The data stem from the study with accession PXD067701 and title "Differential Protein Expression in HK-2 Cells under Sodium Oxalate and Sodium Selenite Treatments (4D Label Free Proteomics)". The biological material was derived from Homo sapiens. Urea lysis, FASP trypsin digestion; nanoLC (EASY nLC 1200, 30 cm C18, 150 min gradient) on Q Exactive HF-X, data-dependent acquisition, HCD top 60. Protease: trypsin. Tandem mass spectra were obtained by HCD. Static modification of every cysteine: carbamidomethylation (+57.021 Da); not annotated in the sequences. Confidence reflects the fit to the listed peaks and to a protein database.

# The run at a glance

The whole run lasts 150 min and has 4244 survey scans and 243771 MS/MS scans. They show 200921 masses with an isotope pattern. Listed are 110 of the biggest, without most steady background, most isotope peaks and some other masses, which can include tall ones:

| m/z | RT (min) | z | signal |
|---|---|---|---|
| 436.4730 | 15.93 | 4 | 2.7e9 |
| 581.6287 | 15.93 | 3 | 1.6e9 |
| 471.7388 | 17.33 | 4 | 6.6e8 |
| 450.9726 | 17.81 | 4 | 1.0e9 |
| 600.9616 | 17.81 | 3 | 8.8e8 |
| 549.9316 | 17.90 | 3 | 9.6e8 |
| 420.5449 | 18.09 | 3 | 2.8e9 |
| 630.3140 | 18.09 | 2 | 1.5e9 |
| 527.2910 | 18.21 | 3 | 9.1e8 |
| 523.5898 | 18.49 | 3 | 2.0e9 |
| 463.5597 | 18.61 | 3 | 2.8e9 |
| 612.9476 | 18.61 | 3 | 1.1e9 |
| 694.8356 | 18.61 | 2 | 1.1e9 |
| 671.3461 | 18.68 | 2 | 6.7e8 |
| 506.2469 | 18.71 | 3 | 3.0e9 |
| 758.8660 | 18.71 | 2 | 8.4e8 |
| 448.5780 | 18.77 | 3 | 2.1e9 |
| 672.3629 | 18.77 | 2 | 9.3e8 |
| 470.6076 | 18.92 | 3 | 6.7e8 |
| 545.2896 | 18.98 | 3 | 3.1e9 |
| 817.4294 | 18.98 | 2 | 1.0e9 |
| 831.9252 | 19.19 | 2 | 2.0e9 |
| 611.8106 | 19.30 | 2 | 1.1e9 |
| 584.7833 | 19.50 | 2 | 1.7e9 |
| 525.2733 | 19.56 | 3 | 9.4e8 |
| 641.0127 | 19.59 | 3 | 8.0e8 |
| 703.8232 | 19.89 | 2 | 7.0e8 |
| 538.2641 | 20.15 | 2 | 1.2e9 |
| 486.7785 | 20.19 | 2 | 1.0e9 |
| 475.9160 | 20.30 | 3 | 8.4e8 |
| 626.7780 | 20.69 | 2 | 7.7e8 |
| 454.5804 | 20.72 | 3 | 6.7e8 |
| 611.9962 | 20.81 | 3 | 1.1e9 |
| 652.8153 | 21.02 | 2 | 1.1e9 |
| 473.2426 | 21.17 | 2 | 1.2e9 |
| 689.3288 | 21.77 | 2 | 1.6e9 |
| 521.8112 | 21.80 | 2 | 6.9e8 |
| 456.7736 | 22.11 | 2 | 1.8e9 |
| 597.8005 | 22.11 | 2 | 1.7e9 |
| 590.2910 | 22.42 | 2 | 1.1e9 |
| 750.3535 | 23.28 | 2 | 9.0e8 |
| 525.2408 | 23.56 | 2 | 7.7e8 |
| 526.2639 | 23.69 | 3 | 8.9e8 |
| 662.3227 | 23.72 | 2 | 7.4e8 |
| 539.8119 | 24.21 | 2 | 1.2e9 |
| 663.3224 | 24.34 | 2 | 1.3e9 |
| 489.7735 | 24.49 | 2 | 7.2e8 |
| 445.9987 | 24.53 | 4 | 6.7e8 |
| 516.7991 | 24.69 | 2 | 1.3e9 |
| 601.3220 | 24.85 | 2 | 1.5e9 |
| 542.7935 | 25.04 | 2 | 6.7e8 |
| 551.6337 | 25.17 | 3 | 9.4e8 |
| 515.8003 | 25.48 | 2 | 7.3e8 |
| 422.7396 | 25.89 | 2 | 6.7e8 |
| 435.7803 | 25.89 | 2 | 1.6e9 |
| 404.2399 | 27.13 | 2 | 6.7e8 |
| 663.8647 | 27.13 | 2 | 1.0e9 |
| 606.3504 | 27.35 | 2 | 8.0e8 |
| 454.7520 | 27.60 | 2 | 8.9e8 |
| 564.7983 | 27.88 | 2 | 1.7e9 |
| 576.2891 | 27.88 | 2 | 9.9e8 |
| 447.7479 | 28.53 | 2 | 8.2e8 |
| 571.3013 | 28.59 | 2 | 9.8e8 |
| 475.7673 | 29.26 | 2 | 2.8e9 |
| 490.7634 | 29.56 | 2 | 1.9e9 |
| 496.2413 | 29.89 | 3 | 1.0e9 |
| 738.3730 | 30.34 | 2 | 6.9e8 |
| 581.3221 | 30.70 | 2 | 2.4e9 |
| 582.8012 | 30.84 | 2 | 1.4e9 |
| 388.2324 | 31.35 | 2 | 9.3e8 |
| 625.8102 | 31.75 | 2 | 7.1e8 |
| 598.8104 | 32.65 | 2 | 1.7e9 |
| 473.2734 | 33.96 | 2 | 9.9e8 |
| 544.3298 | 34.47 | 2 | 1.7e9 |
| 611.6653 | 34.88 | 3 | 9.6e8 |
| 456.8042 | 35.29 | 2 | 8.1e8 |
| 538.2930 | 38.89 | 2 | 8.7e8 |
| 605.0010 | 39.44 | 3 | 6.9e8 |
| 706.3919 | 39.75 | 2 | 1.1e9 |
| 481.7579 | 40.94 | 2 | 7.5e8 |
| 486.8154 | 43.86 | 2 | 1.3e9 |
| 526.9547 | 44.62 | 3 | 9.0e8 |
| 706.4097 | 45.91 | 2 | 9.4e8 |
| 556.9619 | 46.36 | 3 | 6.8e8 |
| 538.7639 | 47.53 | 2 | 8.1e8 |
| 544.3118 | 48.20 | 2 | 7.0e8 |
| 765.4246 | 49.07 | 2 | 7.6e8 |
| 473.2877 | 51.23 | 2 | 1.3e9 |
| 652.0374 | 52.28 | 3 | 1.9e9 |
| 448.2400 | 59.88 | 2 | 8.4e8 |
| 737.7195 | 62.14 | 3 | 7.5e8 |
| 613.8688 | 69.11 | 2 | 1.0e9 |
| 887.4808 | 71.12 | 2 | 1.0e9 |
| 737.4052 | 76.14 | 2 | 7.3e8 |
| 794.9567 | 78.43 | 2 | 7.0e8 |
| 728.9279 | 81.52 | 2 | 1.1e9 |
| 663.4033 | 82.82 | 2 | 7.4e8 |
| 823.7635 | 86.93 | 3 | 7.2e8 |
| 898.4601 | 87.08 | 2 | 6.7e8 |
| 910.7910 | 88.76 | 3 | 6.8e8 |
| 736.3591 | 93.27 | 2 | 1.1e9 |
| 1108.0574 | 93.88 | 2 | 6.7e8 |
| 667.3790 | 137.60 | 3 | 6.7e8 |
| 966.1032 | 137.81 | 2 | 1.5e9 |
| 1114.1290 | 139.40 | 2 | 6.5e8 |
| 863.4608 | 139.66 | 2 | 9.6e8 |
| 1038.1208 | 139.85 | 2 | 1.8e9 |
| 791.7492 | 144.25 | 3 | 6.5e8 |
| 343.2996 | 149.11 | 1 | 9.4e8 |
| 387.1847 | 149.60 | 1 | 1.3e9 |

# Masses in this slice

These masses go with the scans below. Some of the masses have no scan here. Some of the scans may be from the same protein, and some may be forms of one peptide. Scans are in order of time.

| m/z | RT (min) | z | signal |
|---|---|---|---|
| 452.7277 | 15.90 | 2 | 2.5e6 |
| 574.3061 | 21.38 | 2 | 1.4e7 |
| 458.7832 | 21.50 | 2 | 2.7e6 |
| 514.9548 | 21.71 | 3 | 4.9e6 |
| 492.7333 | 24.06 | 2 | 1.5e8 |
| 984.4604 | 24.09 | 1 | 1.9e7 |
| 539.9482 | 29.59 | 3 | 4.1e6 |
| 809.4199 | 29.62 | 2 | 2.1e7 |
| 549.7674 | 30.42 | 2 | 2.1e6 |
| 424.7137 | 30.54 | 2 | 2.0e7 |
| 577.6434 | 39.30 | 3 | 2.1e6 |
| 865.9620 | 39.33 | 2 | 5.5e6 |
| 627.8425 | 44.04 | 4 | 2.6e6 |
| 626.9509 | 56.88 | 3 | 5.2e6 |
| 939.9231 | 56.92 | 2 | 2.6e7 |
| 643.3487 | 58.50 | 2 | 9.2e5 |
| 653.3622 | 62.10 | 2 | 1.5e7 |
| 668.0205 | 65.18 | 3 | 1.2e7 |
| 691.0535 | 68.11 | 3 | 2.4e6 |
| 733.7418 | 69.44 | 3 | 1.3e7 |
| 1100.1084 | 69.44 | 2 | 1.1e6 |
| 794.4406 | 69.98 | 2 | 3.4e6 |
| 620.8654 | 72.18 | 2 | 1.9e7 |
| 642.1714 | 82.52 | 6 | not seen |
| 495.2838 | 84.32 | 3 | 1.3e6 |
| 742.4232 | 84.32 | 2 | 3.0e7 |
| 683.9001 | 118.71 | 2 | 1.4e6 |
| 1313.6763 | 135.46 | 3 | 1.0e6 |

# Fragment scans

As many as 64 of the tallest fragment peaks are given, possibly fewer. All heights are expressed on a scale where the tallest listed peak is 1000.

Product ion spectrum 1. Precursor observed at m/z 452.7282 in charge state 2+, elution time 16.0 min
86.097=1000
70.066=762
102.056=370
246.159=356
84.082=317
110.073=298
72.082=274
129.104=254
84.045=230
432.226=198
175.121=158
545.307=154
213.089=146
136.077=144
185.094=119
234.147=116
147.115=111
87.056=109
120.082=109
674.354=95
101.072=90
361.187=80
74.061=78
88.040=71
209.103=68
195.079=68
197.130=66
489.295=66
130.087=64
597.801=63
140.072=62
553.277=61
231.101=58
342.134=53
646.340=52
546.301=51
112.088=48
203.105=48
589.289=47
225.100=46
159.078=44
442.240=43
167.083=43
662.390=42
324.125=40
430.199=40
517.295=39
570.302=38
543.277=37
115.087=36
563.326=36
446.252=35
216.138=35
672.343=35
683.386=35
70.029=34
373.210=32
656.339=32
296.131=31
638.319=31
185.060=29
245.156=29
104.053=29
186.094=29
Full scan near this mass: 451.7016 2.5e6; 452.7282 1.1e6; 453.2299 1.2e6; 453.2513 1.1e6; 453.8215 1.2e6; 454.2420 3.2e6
Peptide matches:
#1 ETELADAR (very high)
Protein: Lamin-B1 (LMNB1, P20700)
Fragment assignments: 175.12 is y1; 246.16 is y2; 361.19 is y3; 432.23 is y4; 545.31 is y5; 674.35 is y6; 231.10 is b2; 656.34 is y6-H2O; 213.09 is b2-H2O; 342.13 is b3-H2O; 102.06 is a1; 203.11 is a2; 74.06 is immonium T; 84.05 is immonium E-H2O; 86.10 is immonium L/I; 88.04 is immonium D; 112.09 is immonium R-NH3

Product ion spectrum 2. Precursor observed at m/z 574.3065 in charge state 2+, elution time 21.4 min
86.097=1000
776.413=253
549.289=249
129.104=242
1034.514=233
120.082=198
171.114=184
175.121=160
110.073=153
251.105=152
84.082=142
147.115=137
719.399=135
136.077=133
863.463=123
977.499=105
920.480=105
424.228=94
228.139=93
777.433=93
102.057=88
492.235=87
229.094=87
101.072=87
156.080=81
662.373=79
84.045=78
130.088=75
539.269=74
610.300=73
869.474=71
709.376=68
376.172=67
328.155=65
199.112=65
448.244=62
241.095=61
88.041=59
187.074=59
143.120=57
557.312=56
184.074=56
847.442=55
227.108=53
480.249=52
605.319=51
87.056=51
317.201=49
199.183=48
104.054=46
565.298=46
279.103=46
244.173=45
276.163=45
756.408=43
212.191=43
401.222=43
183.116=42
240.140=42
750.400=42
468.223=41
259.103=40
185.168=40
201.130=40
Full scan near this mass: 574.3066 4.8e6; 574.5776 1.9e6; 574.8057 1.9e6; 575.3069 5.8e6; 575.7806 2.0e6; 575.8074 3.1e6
Peptide matches:
#1 LGGGSGGITMAAR (very high)
Protein: Sulfide:quinone oxidoreductase, mitochondrial (SQOR, Q9Y6N5)
Fragment assignments: 175.12 is y1; 317.20 is y3; 448.24 is y4; 549.29 is y5; 662.37 is y6; 719.40 is y7; 776.41 is y8; 863.46 is y9; 920.48 is y10; 977.50 is y11; 1034.51 is y12; 171.11 is b2; 228.14 is b3; 480.25 is y11-H2O++; 468.22 is b7-H2O; 143.12 is a2; 565.30 is p-H2O++; 86.10 is immonium L/I; 104.05 is immonium M

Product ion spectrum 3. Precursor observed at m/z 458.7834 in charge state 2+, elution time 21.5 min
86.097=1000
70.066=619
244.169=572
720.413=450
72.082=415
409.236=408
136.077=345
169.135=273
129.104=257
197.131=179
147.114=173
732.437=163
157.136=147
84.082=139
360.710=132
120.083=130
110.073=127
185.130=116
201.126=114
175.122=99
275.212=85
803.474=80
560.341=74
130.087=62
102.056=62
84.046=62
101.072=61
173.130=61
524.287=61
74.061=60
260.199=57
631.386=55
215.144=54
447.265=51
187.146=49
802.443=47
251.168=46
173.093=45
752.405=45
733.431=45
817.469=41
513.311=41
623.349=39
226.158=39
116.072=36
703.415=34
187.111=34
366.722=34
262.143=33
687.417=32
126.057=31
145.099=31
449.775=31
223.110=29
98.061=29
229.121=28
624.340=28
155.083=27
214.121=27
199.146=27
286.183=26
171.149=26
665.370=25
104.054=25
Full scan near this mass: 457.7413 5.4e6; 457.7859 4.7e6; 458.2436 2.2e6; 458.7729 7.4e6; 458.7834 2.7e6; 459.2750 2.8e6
Peptide matches:
#1 LATALGDKK (high)
Protein: Lamin-B1 (LMNB1, P20700)
Fragment assignments: 147.11 is y1; 275.21 is y2; 447.27 is y4; 631.39 is y6; 732.44 is y7; 366.72 is y7++; 803.47 is y8; 185.13 is b2; 286.18 is b3; 129.10 is y1-H2O; 130.09 is y1-NH3; 624.34 is b7-H2O; 157.14 is a2; 449.78 is p-H2O++; 74.06 is immonium T; 84.08 is immonium K-NH3; 86.10 is immonium L/I

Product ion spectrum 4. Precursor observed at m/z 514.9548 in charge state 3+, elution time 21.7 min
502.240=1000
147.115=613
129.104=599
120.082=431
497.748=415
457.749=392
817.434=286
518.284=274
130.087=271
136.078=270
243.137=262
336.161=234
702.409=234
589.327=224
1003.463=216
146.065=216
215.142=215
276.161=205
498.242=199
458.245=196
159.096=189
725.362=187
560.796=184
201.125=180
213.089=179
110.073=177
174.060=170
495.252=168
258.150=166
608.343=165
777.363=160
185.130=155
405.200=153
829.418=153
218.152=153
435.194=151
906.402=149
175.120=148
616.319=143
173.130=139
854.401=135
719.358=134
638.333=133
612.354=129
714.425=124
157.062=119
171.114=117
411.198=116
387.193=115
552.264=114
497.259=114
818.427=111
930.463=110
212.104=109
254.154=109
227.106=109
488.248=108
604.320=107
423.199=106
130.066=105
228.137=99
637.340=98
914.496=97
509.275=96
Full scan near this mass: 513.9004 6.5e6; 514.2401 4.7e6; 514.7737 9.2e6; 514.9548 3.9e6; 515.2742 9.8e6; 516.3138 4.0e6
Peptide matches:
#1 KAEHDQLLLNYAK (low)
Protein: Lamin-B1 (LMNB1, P20700), if the peptide is right
Fragment assignments: 147.12 is y1; 218.15 is y2; 495.25 is y4; 608.34 is y5; 129.10 is y1-H2O; 130.09 is y1-NH3; 201.13 is y2-NH3; 509.28 is p-NH3+++; 110.07 is immonium H; 136.08 is immonium Y

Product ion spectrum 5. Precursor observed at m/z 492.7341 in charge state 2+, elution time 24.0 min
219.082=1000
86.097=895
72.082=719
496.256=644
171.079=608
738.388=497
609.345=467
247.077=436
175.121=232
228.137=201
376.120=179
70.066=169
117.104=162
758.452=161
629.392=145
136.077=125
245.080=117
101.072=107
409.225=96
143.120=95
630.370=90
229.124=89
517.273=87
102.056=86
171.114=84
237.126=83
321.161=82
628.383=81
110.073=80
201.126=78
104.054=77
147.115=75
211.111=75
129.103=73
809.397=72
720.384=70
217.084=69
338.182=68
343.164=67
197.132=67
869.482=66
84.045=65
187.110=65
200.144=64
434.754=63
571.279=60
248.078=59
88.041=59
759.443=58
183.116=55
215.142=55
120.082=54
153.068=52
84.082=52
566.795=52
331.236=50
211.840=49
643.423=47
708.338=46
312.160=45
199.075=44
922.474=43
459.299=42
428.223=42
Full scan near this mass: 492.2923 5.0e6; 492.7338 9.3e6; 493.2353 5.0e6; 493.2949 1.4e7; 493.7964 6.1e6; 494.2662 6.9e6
Peptide matches:
#1 DMEISAYR (very high)
Protein: Lamin-B1 (LMNB1, P20700)
Fragment assignments: 175.12 is y1; 338.18 is y2; 409.23 is y3; 496.26 is y4; 609.35 is y5; 738.39 is y6; 247.08 is b2; 376.12 is b3; 321.16 is y2-NH3; 720.38 is y6-H2O; 88.04 is a1; 219.08 is a2; 183.12 is int. IS-H2O; 201.13 is int. IS; 84.05 is immonium E-H2O; 86.10 is immonium L/I; 102.06 is immonium E; 104.05 is immonium M; 136.08 is immonium Y

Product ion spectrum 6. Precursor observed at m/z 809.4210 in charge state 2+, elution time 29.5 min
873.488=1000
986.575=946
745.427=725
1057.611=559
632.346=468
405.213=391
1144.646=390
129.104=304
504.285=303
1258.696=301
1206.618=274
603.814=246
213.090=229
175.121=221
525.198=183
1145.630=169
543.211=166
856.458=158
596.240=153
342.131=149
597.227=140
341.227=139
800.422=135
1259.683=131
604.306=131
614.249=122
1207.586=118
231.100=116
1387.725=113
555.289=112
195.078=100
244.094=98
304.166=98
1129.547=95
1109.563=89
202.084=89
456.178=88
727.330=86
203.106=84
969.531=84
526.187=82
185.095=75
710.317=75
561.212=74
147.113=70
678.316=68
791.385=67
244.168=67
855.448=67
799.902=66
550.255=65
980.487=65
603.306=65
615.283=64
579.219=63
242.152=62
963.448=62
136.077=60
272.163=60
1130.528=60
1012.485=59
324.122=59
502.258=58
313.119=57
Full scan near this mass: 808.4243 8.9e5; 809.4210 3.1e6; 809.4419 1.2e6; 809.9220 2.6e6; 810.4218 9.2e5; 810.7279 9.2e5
Peptide matches:
#1 ETENSALQLQVTER (very high)
Protein: Lamin-B1 (LMNB1, P20700)
Fragment assignments: 175.12 is y1; 304.17 is y2; 405.21 is y3; 504.29 is y4; 632.35 is y5; 745.43 is y6; 873.49 is y7; 986.58 is y8; 1057.61 is y9; 1144.65 is y10; 1258.70 is y11; 1387.73 is y12; 231.10 is b2; 856.46 is y7-NH3; 213.09 is b2-H2O; 342.13 is b3-H2O; 456.18 is b4-H2O; 543.21 is b5-H2O; 614.25 is b6-H2O; 727.33 is b7-H2O; 203.11 is a2; 800.42 is p-H2O++; 202.08 is int. NS; 242.15 is int. LQ; 244.09 is int. EN; 272.16 is int. SAL

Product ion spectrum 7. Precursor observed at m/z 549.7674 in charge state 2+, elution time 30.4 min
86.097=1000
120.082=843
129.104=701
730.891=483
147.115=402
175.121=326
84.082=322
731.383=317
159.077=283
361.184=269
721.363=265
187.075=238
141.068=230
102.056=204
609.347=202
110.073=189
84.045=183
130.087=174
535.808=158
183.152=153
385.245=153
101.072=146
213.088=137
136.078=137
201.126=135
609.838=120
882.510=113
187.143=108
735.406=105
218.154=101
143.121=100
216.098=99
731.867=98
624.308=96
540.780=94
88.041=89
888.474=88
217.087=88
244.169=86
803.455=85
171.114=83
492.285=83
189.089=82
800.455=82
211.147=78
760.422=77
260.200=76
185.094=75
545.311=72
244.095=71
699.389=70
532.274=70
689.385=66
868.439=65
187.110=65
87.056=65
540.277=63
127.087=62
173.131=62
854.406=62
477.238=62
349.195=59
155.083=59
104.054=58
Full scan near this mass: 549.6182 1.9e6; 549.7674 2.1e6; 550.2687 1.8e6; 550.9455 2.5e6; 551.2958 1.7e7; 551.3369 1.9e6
Peptide matches:
#1 ETFPFDQSK (very high)
Protein: Sulfide:quinone oxidoreductase, mitochondrial (SQOR, Q9Y6N5)
Fragment assignments: 147.12 is y1; 477.24 is y4; 624.31 is y5; 721.36 is y6; 361.18 is y6++; 868.44 is y7; 129.10 is y1-H2O; 130.09 is y1-NH3; 213.09 is b2-H2O; 102.06 is a1; 84.05 is immonium E-H2O; 84.08 is immonium K-NH3; 88.04 is immonium D; 101.07 is immonium Q; 120.08 is immonium F

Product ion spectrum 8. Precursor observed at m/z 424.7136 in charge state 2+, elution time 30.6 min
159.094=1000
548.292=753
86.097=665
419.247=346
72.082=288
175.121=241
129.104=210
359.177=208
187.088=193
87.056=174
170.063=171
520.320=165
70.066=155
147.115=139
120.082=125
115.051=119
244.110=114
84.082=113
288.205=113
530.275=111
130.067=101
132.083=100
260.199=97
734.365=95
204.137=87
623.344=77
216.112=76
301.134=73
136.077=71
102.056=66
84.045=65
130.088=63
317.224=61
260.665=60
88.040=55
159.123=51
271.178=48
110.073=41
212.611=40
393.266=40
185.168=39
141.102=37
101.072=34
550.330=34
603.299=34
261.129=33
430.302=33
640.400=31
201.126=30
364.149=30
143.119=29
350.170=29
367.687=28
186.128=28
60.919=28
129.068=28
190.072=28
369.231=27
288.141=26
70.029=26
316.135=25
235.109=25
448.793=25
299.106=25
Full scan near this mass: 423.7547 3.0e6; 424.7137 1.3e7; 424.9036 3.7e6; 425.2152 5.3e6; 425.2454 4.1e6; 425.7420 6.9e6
Peptide matches:
#1 GGWEMIR (high)
Protein: Lamin-B1 (LMNB1, P20700)
Fragment assignments: 175.12 is y1; 288.21 is y2; 419.25 is y3; 548.29 is y4; 734.37 is y5; 367.69 is y5++; 115.05 is b2; 301.13 is b3; 271.18 is y2-NH3; 530.28 is y4-H2O; 359.18 is y5-NH3++; 87.06 is a2; 244.11 is int. GW; 84.05 is immonium E-H2O; 86.10 is immonium L/I; 102.06 is immonium E; 159.09 is immonium W

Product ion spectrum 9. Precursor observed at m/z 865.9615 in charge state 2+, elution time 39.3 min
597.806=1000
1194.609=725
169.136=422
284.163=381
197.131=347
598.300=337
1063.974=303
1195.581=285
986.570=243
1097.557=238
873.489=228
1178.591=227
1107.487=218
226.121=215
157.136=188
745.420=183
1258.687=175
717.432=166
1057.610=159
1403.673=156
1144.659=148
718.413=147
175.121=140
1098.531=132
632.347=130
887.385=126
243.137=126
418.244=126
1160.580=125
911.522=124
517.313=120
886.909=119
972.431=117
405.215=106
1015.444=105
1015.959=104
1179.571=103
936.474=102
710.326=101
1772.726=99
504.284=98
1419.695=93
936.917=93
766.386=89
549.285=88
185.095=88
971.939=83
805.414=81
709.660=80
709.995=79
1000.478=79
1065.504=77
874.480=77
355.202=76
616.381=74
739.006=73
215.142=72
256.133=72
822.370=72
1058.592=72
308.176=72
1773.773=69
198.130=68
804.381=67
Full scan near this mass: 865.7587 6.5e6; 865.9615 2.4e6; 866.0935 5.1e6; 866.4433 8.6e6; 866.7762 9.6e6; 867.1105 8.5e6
Against scan 6, the neutral mass is about 113.08 Da heavier. Shared peaks include that scan's y4, y5, y6, y7, y8, y9, y10 and y11.
Peptide matches:
#1 LETENSALQLQVTER (very high)
Protein: Lamin-B1 (LMNB1, P20700)
Fragment assignments: 175.12 is y1; 405.22 is y3; 504.28 is y4; 632.35 is y5; 745.42 is y6; 873.49 is y7; 986.57 is y8; 1057.61 is y9; 1144.66 is y10; 1258.69 is y11; 243.14 is b2; 215.14 is a2

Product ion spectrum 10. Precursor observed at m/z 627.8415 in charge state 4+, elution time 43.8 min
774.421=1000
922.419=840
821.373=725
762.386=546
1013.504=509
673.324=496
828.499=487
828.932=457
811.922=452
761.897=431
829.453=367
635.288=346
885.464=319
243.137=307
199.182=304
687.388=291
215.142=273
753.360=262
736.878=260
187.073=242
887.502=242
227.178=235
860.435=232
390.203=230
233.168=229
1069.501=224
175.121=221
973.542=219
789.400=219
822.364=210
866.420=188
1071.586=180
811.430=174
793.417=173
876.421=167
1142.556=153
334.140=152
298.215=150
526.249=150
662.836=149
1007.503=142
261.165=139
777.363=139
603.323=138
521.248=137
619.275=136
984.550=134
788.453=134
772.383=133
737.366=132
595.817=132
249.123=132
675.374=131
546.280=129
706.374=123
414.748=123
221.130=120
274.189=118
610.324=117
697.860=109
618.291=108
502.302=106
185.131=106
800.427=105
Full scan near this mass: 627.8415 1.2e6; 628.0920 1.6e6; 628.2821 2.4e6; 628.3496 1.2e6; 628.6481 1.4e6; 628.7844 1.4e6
Peptide matches:
#1 PTPHLDGHHVVFGQVISGQEVVR (high)
Protein: Peptidyl-prolyl cis-trans isomerase G (PPIG, Q13427)
Fragment assignments: 175.12 is y1; 274.19 is y2; 502.30 is y4; 687.39 is y6; 774.42 is y7; 887.50 is y8; 546.28 is b10++; 595.82 is b11++; 697.86 is b13++; 761.90 is b14++; 811.43 is b15++; 243.14 is y4-NH3++

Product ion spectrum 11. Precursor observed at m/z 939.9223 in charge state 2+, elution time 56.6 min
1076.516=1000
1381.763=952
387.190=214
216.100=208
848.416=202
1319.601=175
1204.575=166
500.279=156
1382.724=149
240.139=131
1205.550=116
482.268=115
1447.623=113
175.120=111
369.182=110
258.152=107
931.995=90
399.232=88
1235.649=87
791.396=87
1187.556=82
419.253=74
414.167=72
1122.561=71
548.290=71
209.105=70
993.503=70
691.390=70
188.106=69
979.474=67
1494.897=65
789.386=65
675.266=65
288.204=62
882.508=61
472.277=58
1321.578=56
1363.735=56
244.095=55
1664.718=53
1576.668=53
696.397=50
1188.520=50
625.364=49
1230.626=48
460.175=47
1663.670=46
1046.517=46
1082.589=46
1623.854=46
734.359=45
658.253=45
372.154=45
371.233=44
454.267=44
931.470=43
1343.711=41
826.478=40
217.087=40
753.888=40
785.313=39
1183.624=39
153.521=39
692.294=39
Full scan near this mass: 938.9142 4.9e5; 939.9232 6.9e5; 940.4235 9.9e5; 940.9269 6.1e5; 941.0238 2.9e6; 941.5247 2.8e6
Against scan 8, the neutral mass is about 1030.42 Da heavier. Shared peaks include that scan's y1, y2, y3, y4 and y5.
Peptide matches:
#1 NTSEQDQPMGGWEMIR (very high)
Protein: Lamin-B1 (LMNB1, P20700)
Fragment assignments: 175.12 is y1; 288.20 is y2; 419.25 is y3; 548.29 is y4; 734.36 is y5; 791.40 is y6; 848.42 is y7; 979.47 is y8; 1076.52 is y9; 1204.58 is y10; 1319.60 is y11; 216.10 is b2; 675.27 is b6; 1187.56 is y10-NH3; 414.17 is b4-H2O; 785.31 is b7-H2O; 188.11 is a2; 372.15 is int. QDQ; 460.18 is int. SEQD

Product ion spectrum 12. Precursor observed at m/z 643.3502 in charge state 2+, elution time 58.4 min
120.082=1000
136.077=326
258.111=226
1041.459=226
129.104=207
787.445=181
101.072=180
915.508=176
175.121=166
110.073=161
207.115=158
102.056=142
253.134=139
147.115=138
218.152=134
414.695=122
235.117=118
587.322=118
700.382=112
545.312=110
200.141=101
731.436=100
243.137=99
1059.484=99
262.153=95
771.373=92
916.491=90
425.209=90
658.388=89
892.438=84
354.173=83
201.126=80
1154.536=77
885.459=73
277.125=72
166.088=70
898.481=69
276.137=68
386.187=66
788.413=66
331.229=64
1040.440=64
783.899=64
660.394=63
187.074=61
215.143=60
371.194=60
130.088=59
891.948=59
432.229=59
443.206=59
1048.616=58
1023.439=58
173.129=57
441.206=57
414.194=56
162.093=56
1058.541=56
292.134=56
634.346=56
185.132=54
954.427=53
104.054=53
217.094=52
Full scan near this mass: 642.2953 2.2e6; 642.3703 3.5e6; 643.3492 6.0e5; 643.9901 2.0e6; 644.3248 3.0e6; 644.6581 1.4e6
Peptide matches:
#1 ADALQEIIQER (high)
Protein: Sulfide:quinone oxidoreductase, mitochondrial (SQOR, Q9Y6N5)
Fragment assignments: 175.12 is y1; 432.23 is y3; 545.31 is y4; 658.39 is y5; 787.45 is y6; 915.51 is y7; 187.07 is b2; 258.11 is b3; 371.19 is b4; 898.48 is y7-NH3; 634.35 is p-H2O++; 101.07 is immonium Q; 102.06 is immonium E

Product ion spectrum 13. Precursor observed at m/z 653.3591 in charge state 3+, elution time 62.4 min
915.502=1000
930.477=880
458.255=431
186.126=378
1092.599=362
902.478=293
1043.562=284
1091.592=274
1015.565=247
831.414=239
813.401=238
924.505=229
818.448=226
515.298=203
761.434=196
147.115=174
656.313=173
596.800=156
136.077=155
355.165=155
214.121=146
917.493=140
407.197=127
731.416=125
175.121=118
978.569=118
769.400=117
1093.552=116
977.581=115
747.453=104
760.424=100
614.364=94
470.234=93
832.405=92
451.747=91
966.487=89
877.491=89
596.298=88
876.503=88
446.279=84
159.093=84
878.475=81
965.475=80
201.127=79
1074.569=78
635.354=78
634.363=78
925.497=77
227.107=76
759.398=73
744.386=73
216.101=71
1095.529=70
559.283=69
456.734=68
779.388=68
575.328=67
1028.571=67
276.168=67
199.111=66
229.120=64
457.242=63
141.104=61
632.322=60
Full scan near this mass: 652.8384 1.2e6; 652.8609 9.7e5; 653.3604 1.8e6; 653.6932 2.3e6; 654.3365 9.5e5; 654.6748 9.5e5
Peptide matches:
#1 SSSGRPTASVIPSGVEWIK (high)
Protein: Sulfide:quinone oxidoreductase, mitochondrial (SQOR, Q9Y6N5)
Fragment assignments: 147.12 is y1; 446.28 is y3; 575.33 is y4; 731.42 is y6; 818.45 is y7; 915.50 is y8; 458.26 is y8++; 1028.57 is y9; 744.39 is b8; 831.41 is b9; 930.48 is b10; 1043.56 is b11; 634.36 is y12-H2O++; 656.31 is b7-NH3; 813.40 is b9-H2O; 407.20 is b9-H2O++; 456.73 is b10-H2O++; 902.48 is a10; 1015.57 is a11; 159.09 is immonium W

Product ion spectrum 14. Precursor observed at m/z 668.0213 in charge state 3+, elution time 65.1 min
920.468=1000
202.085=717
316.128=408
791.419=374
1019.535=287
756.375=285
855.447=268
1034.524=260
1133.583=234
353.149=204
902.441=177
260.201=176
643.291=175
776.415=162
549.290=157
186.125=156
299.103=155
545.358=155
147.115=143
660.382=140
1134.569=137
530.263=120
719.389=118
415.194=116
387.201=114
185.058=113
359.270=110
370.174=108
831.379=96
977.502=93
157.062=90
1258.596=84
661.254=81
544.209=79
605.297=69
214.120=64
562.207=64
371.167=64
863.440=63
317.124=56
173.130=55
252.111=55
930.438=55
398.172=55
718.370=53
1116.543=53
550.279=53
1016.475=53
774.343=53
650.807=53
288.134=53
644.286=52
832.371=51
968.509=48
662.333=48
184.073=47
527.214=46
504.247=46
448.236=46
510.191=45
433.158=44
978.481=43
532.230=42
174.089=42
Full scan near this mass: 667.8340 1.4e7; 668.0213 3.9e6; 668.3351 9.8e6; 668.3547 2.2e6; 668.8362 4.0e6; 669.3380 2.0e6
Relative to scan 2, this peptide measures about 854.44 Da heavier. Shared peaks include that scan's y4, y5, y7, y8, y10, y11 and y12.
Peptide matches:
#1 NHYEVLVLGGGSGGITMAAR (very high)
Protein: Sulfide:quinone oxidoreductase, mitochondrial (SQOR, Q9Y6N5)
Fragment assignments: 448.24 is y4; 549.29 is y5; 719.39 is y7; 776.42 is y8; 863.44 is y9; 920.47 is y10; 977.50 is y11; 1034.52 is y12; 252.11 is b2; 544.21 is b4; 643.29 is b5; 756.38 is b6; 855.45 is b7; 968.51 is b8; 902.44 is y10-H2O; 1016.48 is y12-H2O; 370.17 is b6-NH3++; 605.30 is b12-NH3++; 718.37 is b15-H2O++; 662.33 is p-NH3+++
Probably co-isolated: SNNVEMDWVLK [z=2] - 147.12 is y1; 202.09 is b2; 260.20 is y2; 316.13 is b3; 359.27 is y3; 415.19 is b4; 791.42 is y6; 1019.54 is y8

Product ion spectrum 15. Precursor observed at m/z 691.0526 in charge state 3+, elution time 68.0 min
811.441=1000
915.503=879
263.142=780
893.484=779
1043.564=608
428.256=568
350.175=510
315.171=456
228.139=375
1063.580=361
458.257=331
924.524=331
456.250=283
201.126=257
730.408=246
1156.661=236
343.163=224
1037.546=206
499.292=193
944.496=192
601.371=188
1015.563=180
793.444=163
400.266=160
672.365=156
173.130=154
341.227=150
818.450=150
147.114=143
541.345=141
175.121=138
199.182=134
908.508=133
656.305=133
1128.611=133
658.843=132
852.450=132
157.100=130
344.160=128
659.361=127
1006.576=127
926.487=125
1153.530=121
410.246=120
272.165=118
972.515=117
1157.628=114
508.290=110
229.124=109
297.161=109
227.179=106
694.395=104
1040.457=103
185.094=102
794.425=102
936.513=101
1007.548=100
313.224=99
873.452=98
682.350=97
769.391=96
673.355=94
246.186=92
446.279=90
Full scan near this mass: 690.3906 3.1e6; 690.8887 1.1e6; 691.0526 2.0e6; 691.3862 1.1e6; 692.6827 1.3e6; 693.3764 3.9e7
Compared with scan 13, this peptide measures about 113.08 Da heavier. Shared peaks include scan 13's y1, y3, y7, y8 and y8++. Moved by the same mass: scan 13's b9 to 944.50 (b10 here), b10 to 1043.56 (b11 here), b11 to 1156.66 (b12 here).
Peptide matches:
#1 LSSSGRPTASVIPSGVEWIK (high)
Protein: Sulfide:quinone oxidoreductase, mitochondrial (SQOR, Q9Y6N5)
Fragment assignments: 147.11 is y1; 446.28 is y3; 818.45 is y7; 915.50 is y8; 458.26 is y8++; 201.13 is b2; 944.50 is b10; 1043.56 is b11; 1156.66 is b12; 769.39 is b8-NH3; 926.49 is b10-H2O; 173.13 is a2; 1015.56 is a11; 456.25 is int. PTASV

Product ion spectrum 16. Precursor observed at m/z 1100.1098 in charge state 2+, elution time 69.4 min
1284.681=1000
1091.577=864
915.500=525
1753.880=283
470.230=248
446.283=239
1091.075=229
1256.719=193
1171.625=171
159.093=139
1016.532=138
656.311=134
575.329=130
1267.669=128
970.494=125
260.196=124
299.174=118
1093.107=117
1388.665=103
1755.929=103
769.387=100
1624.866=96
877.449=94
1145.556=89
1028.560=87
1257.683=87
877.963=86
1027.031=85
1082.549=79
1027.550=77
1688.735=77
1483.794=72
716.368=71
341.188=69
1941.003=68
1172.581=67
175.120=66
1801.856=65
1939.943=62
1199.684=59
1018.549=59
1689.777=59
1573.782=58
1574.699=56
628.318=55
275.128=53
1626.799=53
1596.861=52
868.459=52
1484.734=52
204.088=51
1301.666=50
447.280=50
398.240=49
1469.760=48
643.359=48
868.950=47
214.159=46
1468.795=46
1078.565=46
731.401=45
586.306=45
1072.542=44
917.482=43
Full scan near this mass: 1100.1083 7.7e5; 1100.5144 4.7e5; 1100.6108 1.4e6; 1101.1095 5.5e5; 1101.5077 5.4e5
Compared with scan 15, this peptide measures about 128.07 Da heavier. Recurring here: that scan's y3 and y8. Shifted by that mass: scan 15's b10 to 1072.54 (b11 here), b11 to 1171.63 (b12 here).
Peptide matches:
#1 QLSSSGRPTASVIPSGVEWIK (very high)
Protein: Sulfide:quinone oxidoreductase, mitochondrial (SQOR, Q9Y6N5)
Fragment assignments: 260.20 is y2; 446.28 is y3; 575.33 is y4; 731.40 is y6; 915.50 is y8; 1028.56 is y9; 643.36 is y12++; 1483.79 is y14; 716.37 is b7; 1072.54 is b11; 1171.63 is b12; 586.31 is b12++; 1284.68 is b13; 1468.80 is b15; 1624.87 is b17; 1753.88 is b18; 877.45 is b18++; 970.49 is b19++; 1027.03 is b20++; 1941.00 is y19-NH3; 1027.55 is y20-NH3++; 1267.67 is b13-NH3; 868.46 is b18-H2O++; 868.95 is b18-NH3++; 214.16 is a2; 1596.86 is a17; 1091.08 is p-H2O++; 1091.58 is p-NH3++; 159.09 is immonium W

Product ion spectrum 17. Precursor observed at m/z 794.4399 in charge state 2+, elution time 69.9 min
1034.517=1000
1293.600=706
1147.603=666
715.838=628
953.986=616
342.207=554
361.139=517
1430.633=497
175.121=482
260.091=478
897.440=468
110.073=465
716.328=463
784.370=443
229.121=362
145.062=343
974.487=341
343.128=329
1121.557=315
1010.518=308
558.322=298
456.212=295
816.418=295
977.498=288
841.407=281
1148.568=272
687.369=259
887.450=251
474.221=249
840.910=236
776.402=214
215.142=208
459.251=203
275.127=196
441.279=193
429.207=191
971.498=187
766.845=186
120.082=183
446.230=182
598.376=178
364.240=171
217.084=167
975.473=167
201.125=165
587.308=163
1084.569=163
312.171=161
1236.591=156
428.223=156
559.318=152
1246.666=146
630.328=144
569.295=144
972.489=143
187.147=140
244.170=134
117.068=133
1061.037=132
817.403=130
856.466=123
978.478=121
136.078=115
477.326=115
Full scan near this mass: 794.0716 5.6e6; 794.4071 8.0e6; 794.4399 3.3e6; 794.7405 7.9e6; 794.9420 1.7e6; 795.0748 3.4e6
Against scan 14, the neutral mass is about 414.18 Da lighter. The peaks in common include that scan's y11 and y12. Moved by the same mass: that scan's b5 to 229.12 (b2 here), b6 to 342.21 (b3 here), b7 to 441.28 (b4 here).
Peptide matches:
#1 EVLVLGGGSGGITMAAR (high)
Protein: Sulfide:quinone oxidoreductase, mitochondrial (SQOR, Q9Y6N5)
Fragment assignments: 175.12 is y1; 977.50 is y11; 1034.52 is y12; 1147.60 is y13; 1246.67 is y14; 229.12 is b2; 342.21 is b3; 441.28 is b4; 201.13 is a2

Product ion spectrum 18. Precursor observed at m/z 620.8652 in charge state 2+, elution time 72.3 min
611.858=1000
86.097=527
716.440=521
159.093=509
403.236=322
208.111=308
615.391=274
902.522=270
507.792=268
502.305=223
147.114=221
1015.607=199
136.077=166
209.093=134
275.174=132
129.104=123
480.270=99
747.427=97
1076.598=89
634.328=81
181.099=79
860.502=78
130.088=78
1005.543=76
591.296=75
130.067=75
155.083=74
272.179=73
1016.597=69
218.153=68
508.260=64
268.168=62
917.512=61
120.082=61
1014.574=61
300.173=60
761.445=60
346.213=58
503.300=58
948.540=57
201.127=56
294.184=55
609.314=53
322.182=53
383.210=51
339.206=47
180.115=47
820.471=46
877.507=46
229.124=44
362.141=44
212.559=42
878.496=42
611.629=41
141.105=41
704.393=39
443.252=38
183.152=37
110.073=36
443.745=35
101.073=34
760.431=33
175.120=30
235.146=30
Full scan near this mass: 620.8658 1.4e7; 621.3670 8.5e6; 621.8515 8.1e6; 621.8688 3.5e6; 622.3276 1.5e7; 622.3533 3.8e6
Peptide matches:
#1 QPIWTLVGAGAK (very high)
Protein: Sulfide:quinone oxidoreductase, mitochondrial (SQOR, Q9Y6N5)
Fragment assignments: 147.11 is y1; 218.15 is y2; 275.17 is y3; 346.21 is y4; 403.24 is y5; 502.31 is y6; 615.39 is y7; 716.44 is y8; 902.52 is y9; 1015.61 is y10; 339.21 is b3; 129.10 is y1-H2O; 130.09 is y1-NH3; 201.13 is y2-NH3; 443.25 is y9-NH3++; 208.11 is b2-H2O; 209.09 is b2-NH3; 322.18 is b3-NH3; 508.26 is b4-NH3; 609.31 is b5-NH3; 877.51 is b8-H2O; 878.50 is b8-NH3; 948.54 is b9-H2O; 1076.60 is b11-H2O; 101.07 is a1; 611.86 is p-H2O++; 272.18 is int. IW-CO; 300.17 is int. IW; 86.10 is immonium L/I; 159.09 is immonium W

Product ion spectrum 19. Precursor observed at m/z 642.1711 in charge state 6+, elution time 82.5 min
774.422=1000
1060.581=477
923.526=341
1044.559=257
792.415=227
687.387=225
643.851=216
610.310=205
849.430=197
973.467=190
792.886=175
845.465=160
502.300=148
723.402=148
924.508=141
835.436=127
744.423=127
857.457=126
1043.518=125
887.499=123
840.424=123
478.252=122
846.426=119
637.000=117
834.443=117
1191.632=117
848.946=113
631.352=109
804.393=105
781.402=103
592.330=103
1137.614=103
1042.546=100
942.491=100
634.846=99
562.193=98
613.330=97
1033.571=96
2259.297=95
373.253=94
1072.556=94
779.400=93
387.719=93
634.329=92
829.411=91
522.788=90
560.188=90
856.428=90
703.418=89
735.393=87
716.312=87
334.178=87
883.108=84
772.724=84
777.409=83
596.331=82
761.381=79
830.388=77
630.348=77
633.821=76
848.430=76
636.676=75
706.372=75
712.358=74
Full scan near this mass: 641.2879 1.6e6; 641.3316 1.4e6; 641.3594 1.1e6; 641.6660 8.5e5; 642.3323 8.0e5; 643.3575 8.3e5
Against scan 10, the neutral mass is about 1339.65 Da heavier. The peaks in common include scan 10's y4, y6, y7 and y8.
Peptide matches:
#1 DTNGSQFFITTKPTPHLDGHHVVFGQVISGQEVVR (low)
Protein: Peptidyl-prolyl cis-trans isomerase G (PPIG, Q13427), if the peptide is right
Fragment assignments: 373.25 is y3; 502.30 is y4; 630.35 is y5; 687.39 is y6; 774.42 is y7; 387.72 is y7++; 887.50 is y8; 924.51 is y17++; 1033.57 is y28+++; 613.33 is y5-NH3; 761.38 is b14-NH3++

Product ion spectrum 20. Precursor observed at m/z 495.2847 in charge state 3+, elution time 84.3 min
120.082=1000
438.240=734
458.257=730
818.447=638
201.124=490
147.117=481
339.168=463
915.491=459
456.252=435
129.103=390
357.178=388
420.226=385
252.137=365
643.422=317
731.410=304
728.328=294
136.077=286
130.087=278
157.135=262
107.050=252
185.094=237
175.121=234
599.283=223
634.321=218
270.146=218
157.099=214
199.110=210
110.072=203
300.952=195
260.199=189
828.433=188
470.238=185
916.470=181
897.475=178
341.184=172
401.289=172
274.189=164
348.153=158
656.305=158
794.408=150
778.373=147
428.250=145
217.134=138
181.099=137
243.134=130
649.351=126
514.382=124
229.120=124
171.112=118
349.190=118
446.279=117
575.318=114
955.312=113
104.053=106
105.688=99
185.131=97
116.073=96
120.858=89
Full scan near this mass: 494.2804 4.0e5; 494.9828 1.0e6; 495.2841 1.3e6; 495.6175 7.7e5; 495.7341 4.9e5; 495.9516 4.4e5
Relative to scan 13, the neutral mass is about 474.22 Da lighter. Recurring here: scan 13's y3, y4, y6, y7, y8 and y8++. Moved by the same mass: scan 13's b10 to 456.25 (b5 here).
Peptide matches:
#1 PTASVIPSGVEWIK (very high)
Protein: Sulfide:quinone oxidoreductase, mitochondrial (SQOR, Q9Y6N5)
Fragment assignments: 260.20 is y2; 446.28 is y3; 575.32 is y4; 731.41 is y6; 818.45 is y7; 915.49 is y8; 458.26 is y8++; 199.11 is b2; 270.15 is b3; 357.18 is b4; 456.25 is b5; 129.10 is y1-H2O; 130.09 is y1-NH3; 897.48 is y8-H2O; 181.10 is b2-H2O; 252.14 is b3-H2O; 339.17 is b4-H2O; 438.24 is b5-H2O; 171.11 is a2; 428.25 is a5; 157.10 is int. GV; 185.09 is int. PS; 201.12 is int. VE-CO; 229.12 is int. VE; 341.18 is int. PSGV; 656.31 is int. PSGVEW

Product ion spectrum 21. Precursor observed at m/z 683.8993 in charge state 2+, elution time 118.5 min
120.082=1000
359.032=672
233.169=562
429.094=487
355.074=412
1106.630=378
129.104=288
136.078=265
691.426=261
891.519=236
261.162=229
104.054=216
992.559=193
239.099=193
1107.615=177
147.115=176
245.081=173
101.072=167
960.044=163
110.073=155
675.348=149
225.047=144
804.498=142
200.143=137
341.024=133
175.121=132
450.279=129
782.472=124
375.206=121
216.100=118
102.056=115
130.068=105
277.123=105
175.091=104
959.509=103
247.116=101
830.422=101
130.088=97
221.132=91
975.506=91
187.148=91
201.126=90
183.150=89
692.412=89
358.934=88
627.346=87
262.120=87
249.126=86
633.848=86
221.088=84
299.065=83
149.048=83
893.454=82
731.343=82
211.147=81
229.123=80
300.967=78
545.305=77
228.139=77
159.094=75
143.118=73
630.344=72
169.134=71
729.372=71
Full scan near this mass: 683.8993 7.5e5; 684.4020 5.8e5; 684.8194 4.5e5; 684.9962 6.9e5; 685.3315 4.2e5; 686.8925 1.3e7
Peptide matches:
#1 IFNTSLGAIFGVK (very high)
Protein: Sulfide:quinone oxidoreductase, mitochondrial (SQOR, Q9Y6N5)
Fragment assignments: 147.12 is y1; 450.28 is y4; 691.43 is y7; 804.50 is y8; 891.52 is y9; 992.56 is y10; 1106.63 is y11; 627.35 is y12++; 261.16 is b2; 375.21 is b3; 129.10 is y1-H2O; 130.09 is y1-NH3; 545.31 is y11-NH3++; 233.17 is a2; 120.08 is immonium F

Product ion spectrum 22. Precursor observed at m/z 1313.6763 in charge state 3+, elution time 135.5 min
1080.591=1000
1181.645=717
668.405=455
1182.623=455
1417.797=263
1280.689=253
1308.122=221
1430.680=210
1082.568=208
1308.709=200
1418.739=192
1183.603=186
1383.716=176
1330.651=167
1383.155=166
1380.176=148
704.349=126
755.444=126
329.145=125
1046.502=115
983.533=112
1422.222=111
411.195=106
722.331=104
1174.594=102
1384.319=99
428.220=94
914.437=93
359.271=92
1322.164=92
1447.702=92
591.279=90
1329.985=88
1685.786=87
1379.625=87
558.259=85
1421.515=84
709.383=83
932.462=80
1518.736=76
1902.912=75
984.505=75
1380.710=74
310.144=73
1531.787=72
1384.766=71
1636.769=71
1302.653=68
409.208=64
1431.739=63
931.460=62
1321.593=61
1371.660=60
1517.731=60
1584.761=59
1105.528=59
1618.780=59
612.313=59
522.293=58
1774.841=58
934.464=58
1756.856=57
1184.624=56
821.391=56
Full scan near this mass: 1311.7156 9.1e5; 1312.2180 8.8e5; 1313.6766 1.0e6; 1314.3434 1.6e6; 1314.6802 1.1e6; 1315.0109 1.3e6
Peptide matches:
#1 QEAVFENLDKPGETQVISYEMLHVTPPMSPPDVLK (high)
Protein: Sulfide:quinone oxidoreductase, mitochondrial (SQOR, Q9Y6N5)
Fragment assignments: 359.27 is y3; 668.41 is y6; 755.44 is y7; 983.53 is y9; 1080.59 is y10; 1181.65 is y11; 1280.69 is y12; 709.38 is y13++; 329.15 is b3; 428.22 is b4; 931.46 is b8; 1046.50 is b9; 1174.59 is b10; 1182.62 is y21-NH3++; 411.20 is b4-NH3; 558.26 is b5-NH3; 914.44 is b8-NH3; 984.51 is b18-H2O++; 1518.74 is b27-NH3++; 310.14 is int. PPD

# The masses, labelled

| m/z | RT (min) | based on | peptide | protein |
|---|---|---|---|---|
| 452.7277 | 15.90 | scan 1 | ETELADAR | LMNB1 |
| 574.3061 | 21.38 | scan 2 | LGGGSGGITMAAR | SQOR |
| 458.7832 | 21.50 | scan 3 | LATALGDKK | LMNB1 |
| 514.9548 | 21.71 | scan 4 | KAEHDQLLLNYAK (uncertain) | LMNB1, if the peptide is right |
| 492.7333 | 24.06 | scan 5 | DMEISAYR | LMNB1 |
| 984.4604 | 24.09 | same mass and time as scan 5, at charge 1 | DMEISAYR | LMNB1 |
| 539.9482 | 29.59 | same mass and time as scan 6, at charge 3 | ETENSALQLQVTER | LMNB1 |
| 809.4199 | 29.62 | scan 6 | ETENSALQLQVTER | LMNB1 |
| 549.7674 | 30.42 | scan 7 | ETFPFDQSK | SQOR |
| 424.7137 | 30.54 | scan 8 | GGWEMIR | LMNB1 |
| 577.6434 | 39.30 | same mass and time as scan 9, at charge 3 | LETENSALQLQVTER | LMNB1 |
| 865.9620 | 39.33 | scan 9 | LETENSALQLQVTER | LMNB1 |
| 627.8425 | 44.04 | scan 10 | PTPHLDGHHVVFGQVISGQEVVR | PPIG |
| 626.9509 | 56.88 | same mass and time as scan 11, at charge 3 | NTSEQDQPMGGWEMIR | LMNB1 |
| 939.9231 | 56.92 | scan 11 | NTSEQDQPMGGWEMIR | LMNB1 |
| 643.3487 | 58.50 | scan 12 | ADALQEIIQER | SQOR |
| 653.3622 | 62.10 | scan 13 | SSSGRPTASVIPSGVEWIK | SQOR |
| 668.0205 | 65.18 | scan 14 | NHYEVLVLGGGSGGITMAAR | SQOR |
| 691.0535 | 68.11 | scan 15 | LSSSGRPTASVIPSGVEWIK | SQOR |
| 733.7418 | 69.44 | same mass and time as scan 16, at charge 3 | QLSSSGRPTASVIPSGVEWIK | SQOR |
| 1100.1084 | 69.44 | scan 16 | QLSSSGRPTASVIPSGVEWIK | SQOR |
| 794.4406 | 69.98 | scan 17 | EVLVLGGGSGGITMAAR | SQOR |
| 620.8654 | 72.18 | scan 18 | QPIWTLVGAGAK | SQOR |
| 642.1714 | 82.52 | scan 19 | DTNGSQFFITTKPTPHLDGHHVVFGQVISGQEVVR (uncertain) | PPIG, if the peptide is right |
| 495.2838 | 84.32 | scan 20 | PTASVIPSGVEWIK | SQOR |
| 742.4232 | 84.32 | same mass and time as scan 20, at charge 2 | PTASVIPSGVEWIK | SQOR |
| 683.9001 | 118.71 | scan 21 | IFNTSLGAIFGVK | SQOR |
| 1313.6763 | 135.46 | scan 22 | QEAVFENLDKPGETQVISYEMLHVTPPMSPPDVLK | SQOR |

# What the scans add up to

- Scans 1, 3, 5, 6, 8, 9 and 11: 7 peptides of Lamin-B1 (LMNB1, P20700). These scans cover residues 53-67, 83-90, 149-157, 371-378 and 458-473 of its 586 residues. Scan 4 may belong here too.
- Scans 2, 7, 12, 13, 14, 15, 16, 17, 18, 20, 21 and 22: 12 peptides of Sulfide:quinone oxidoreductase, mitochondrial (SQOR, Q9Y6N5). These scans cover residues 42-61, 83-115, 228-240, 243-253, 271-305 and 401-409 of its 450 residues.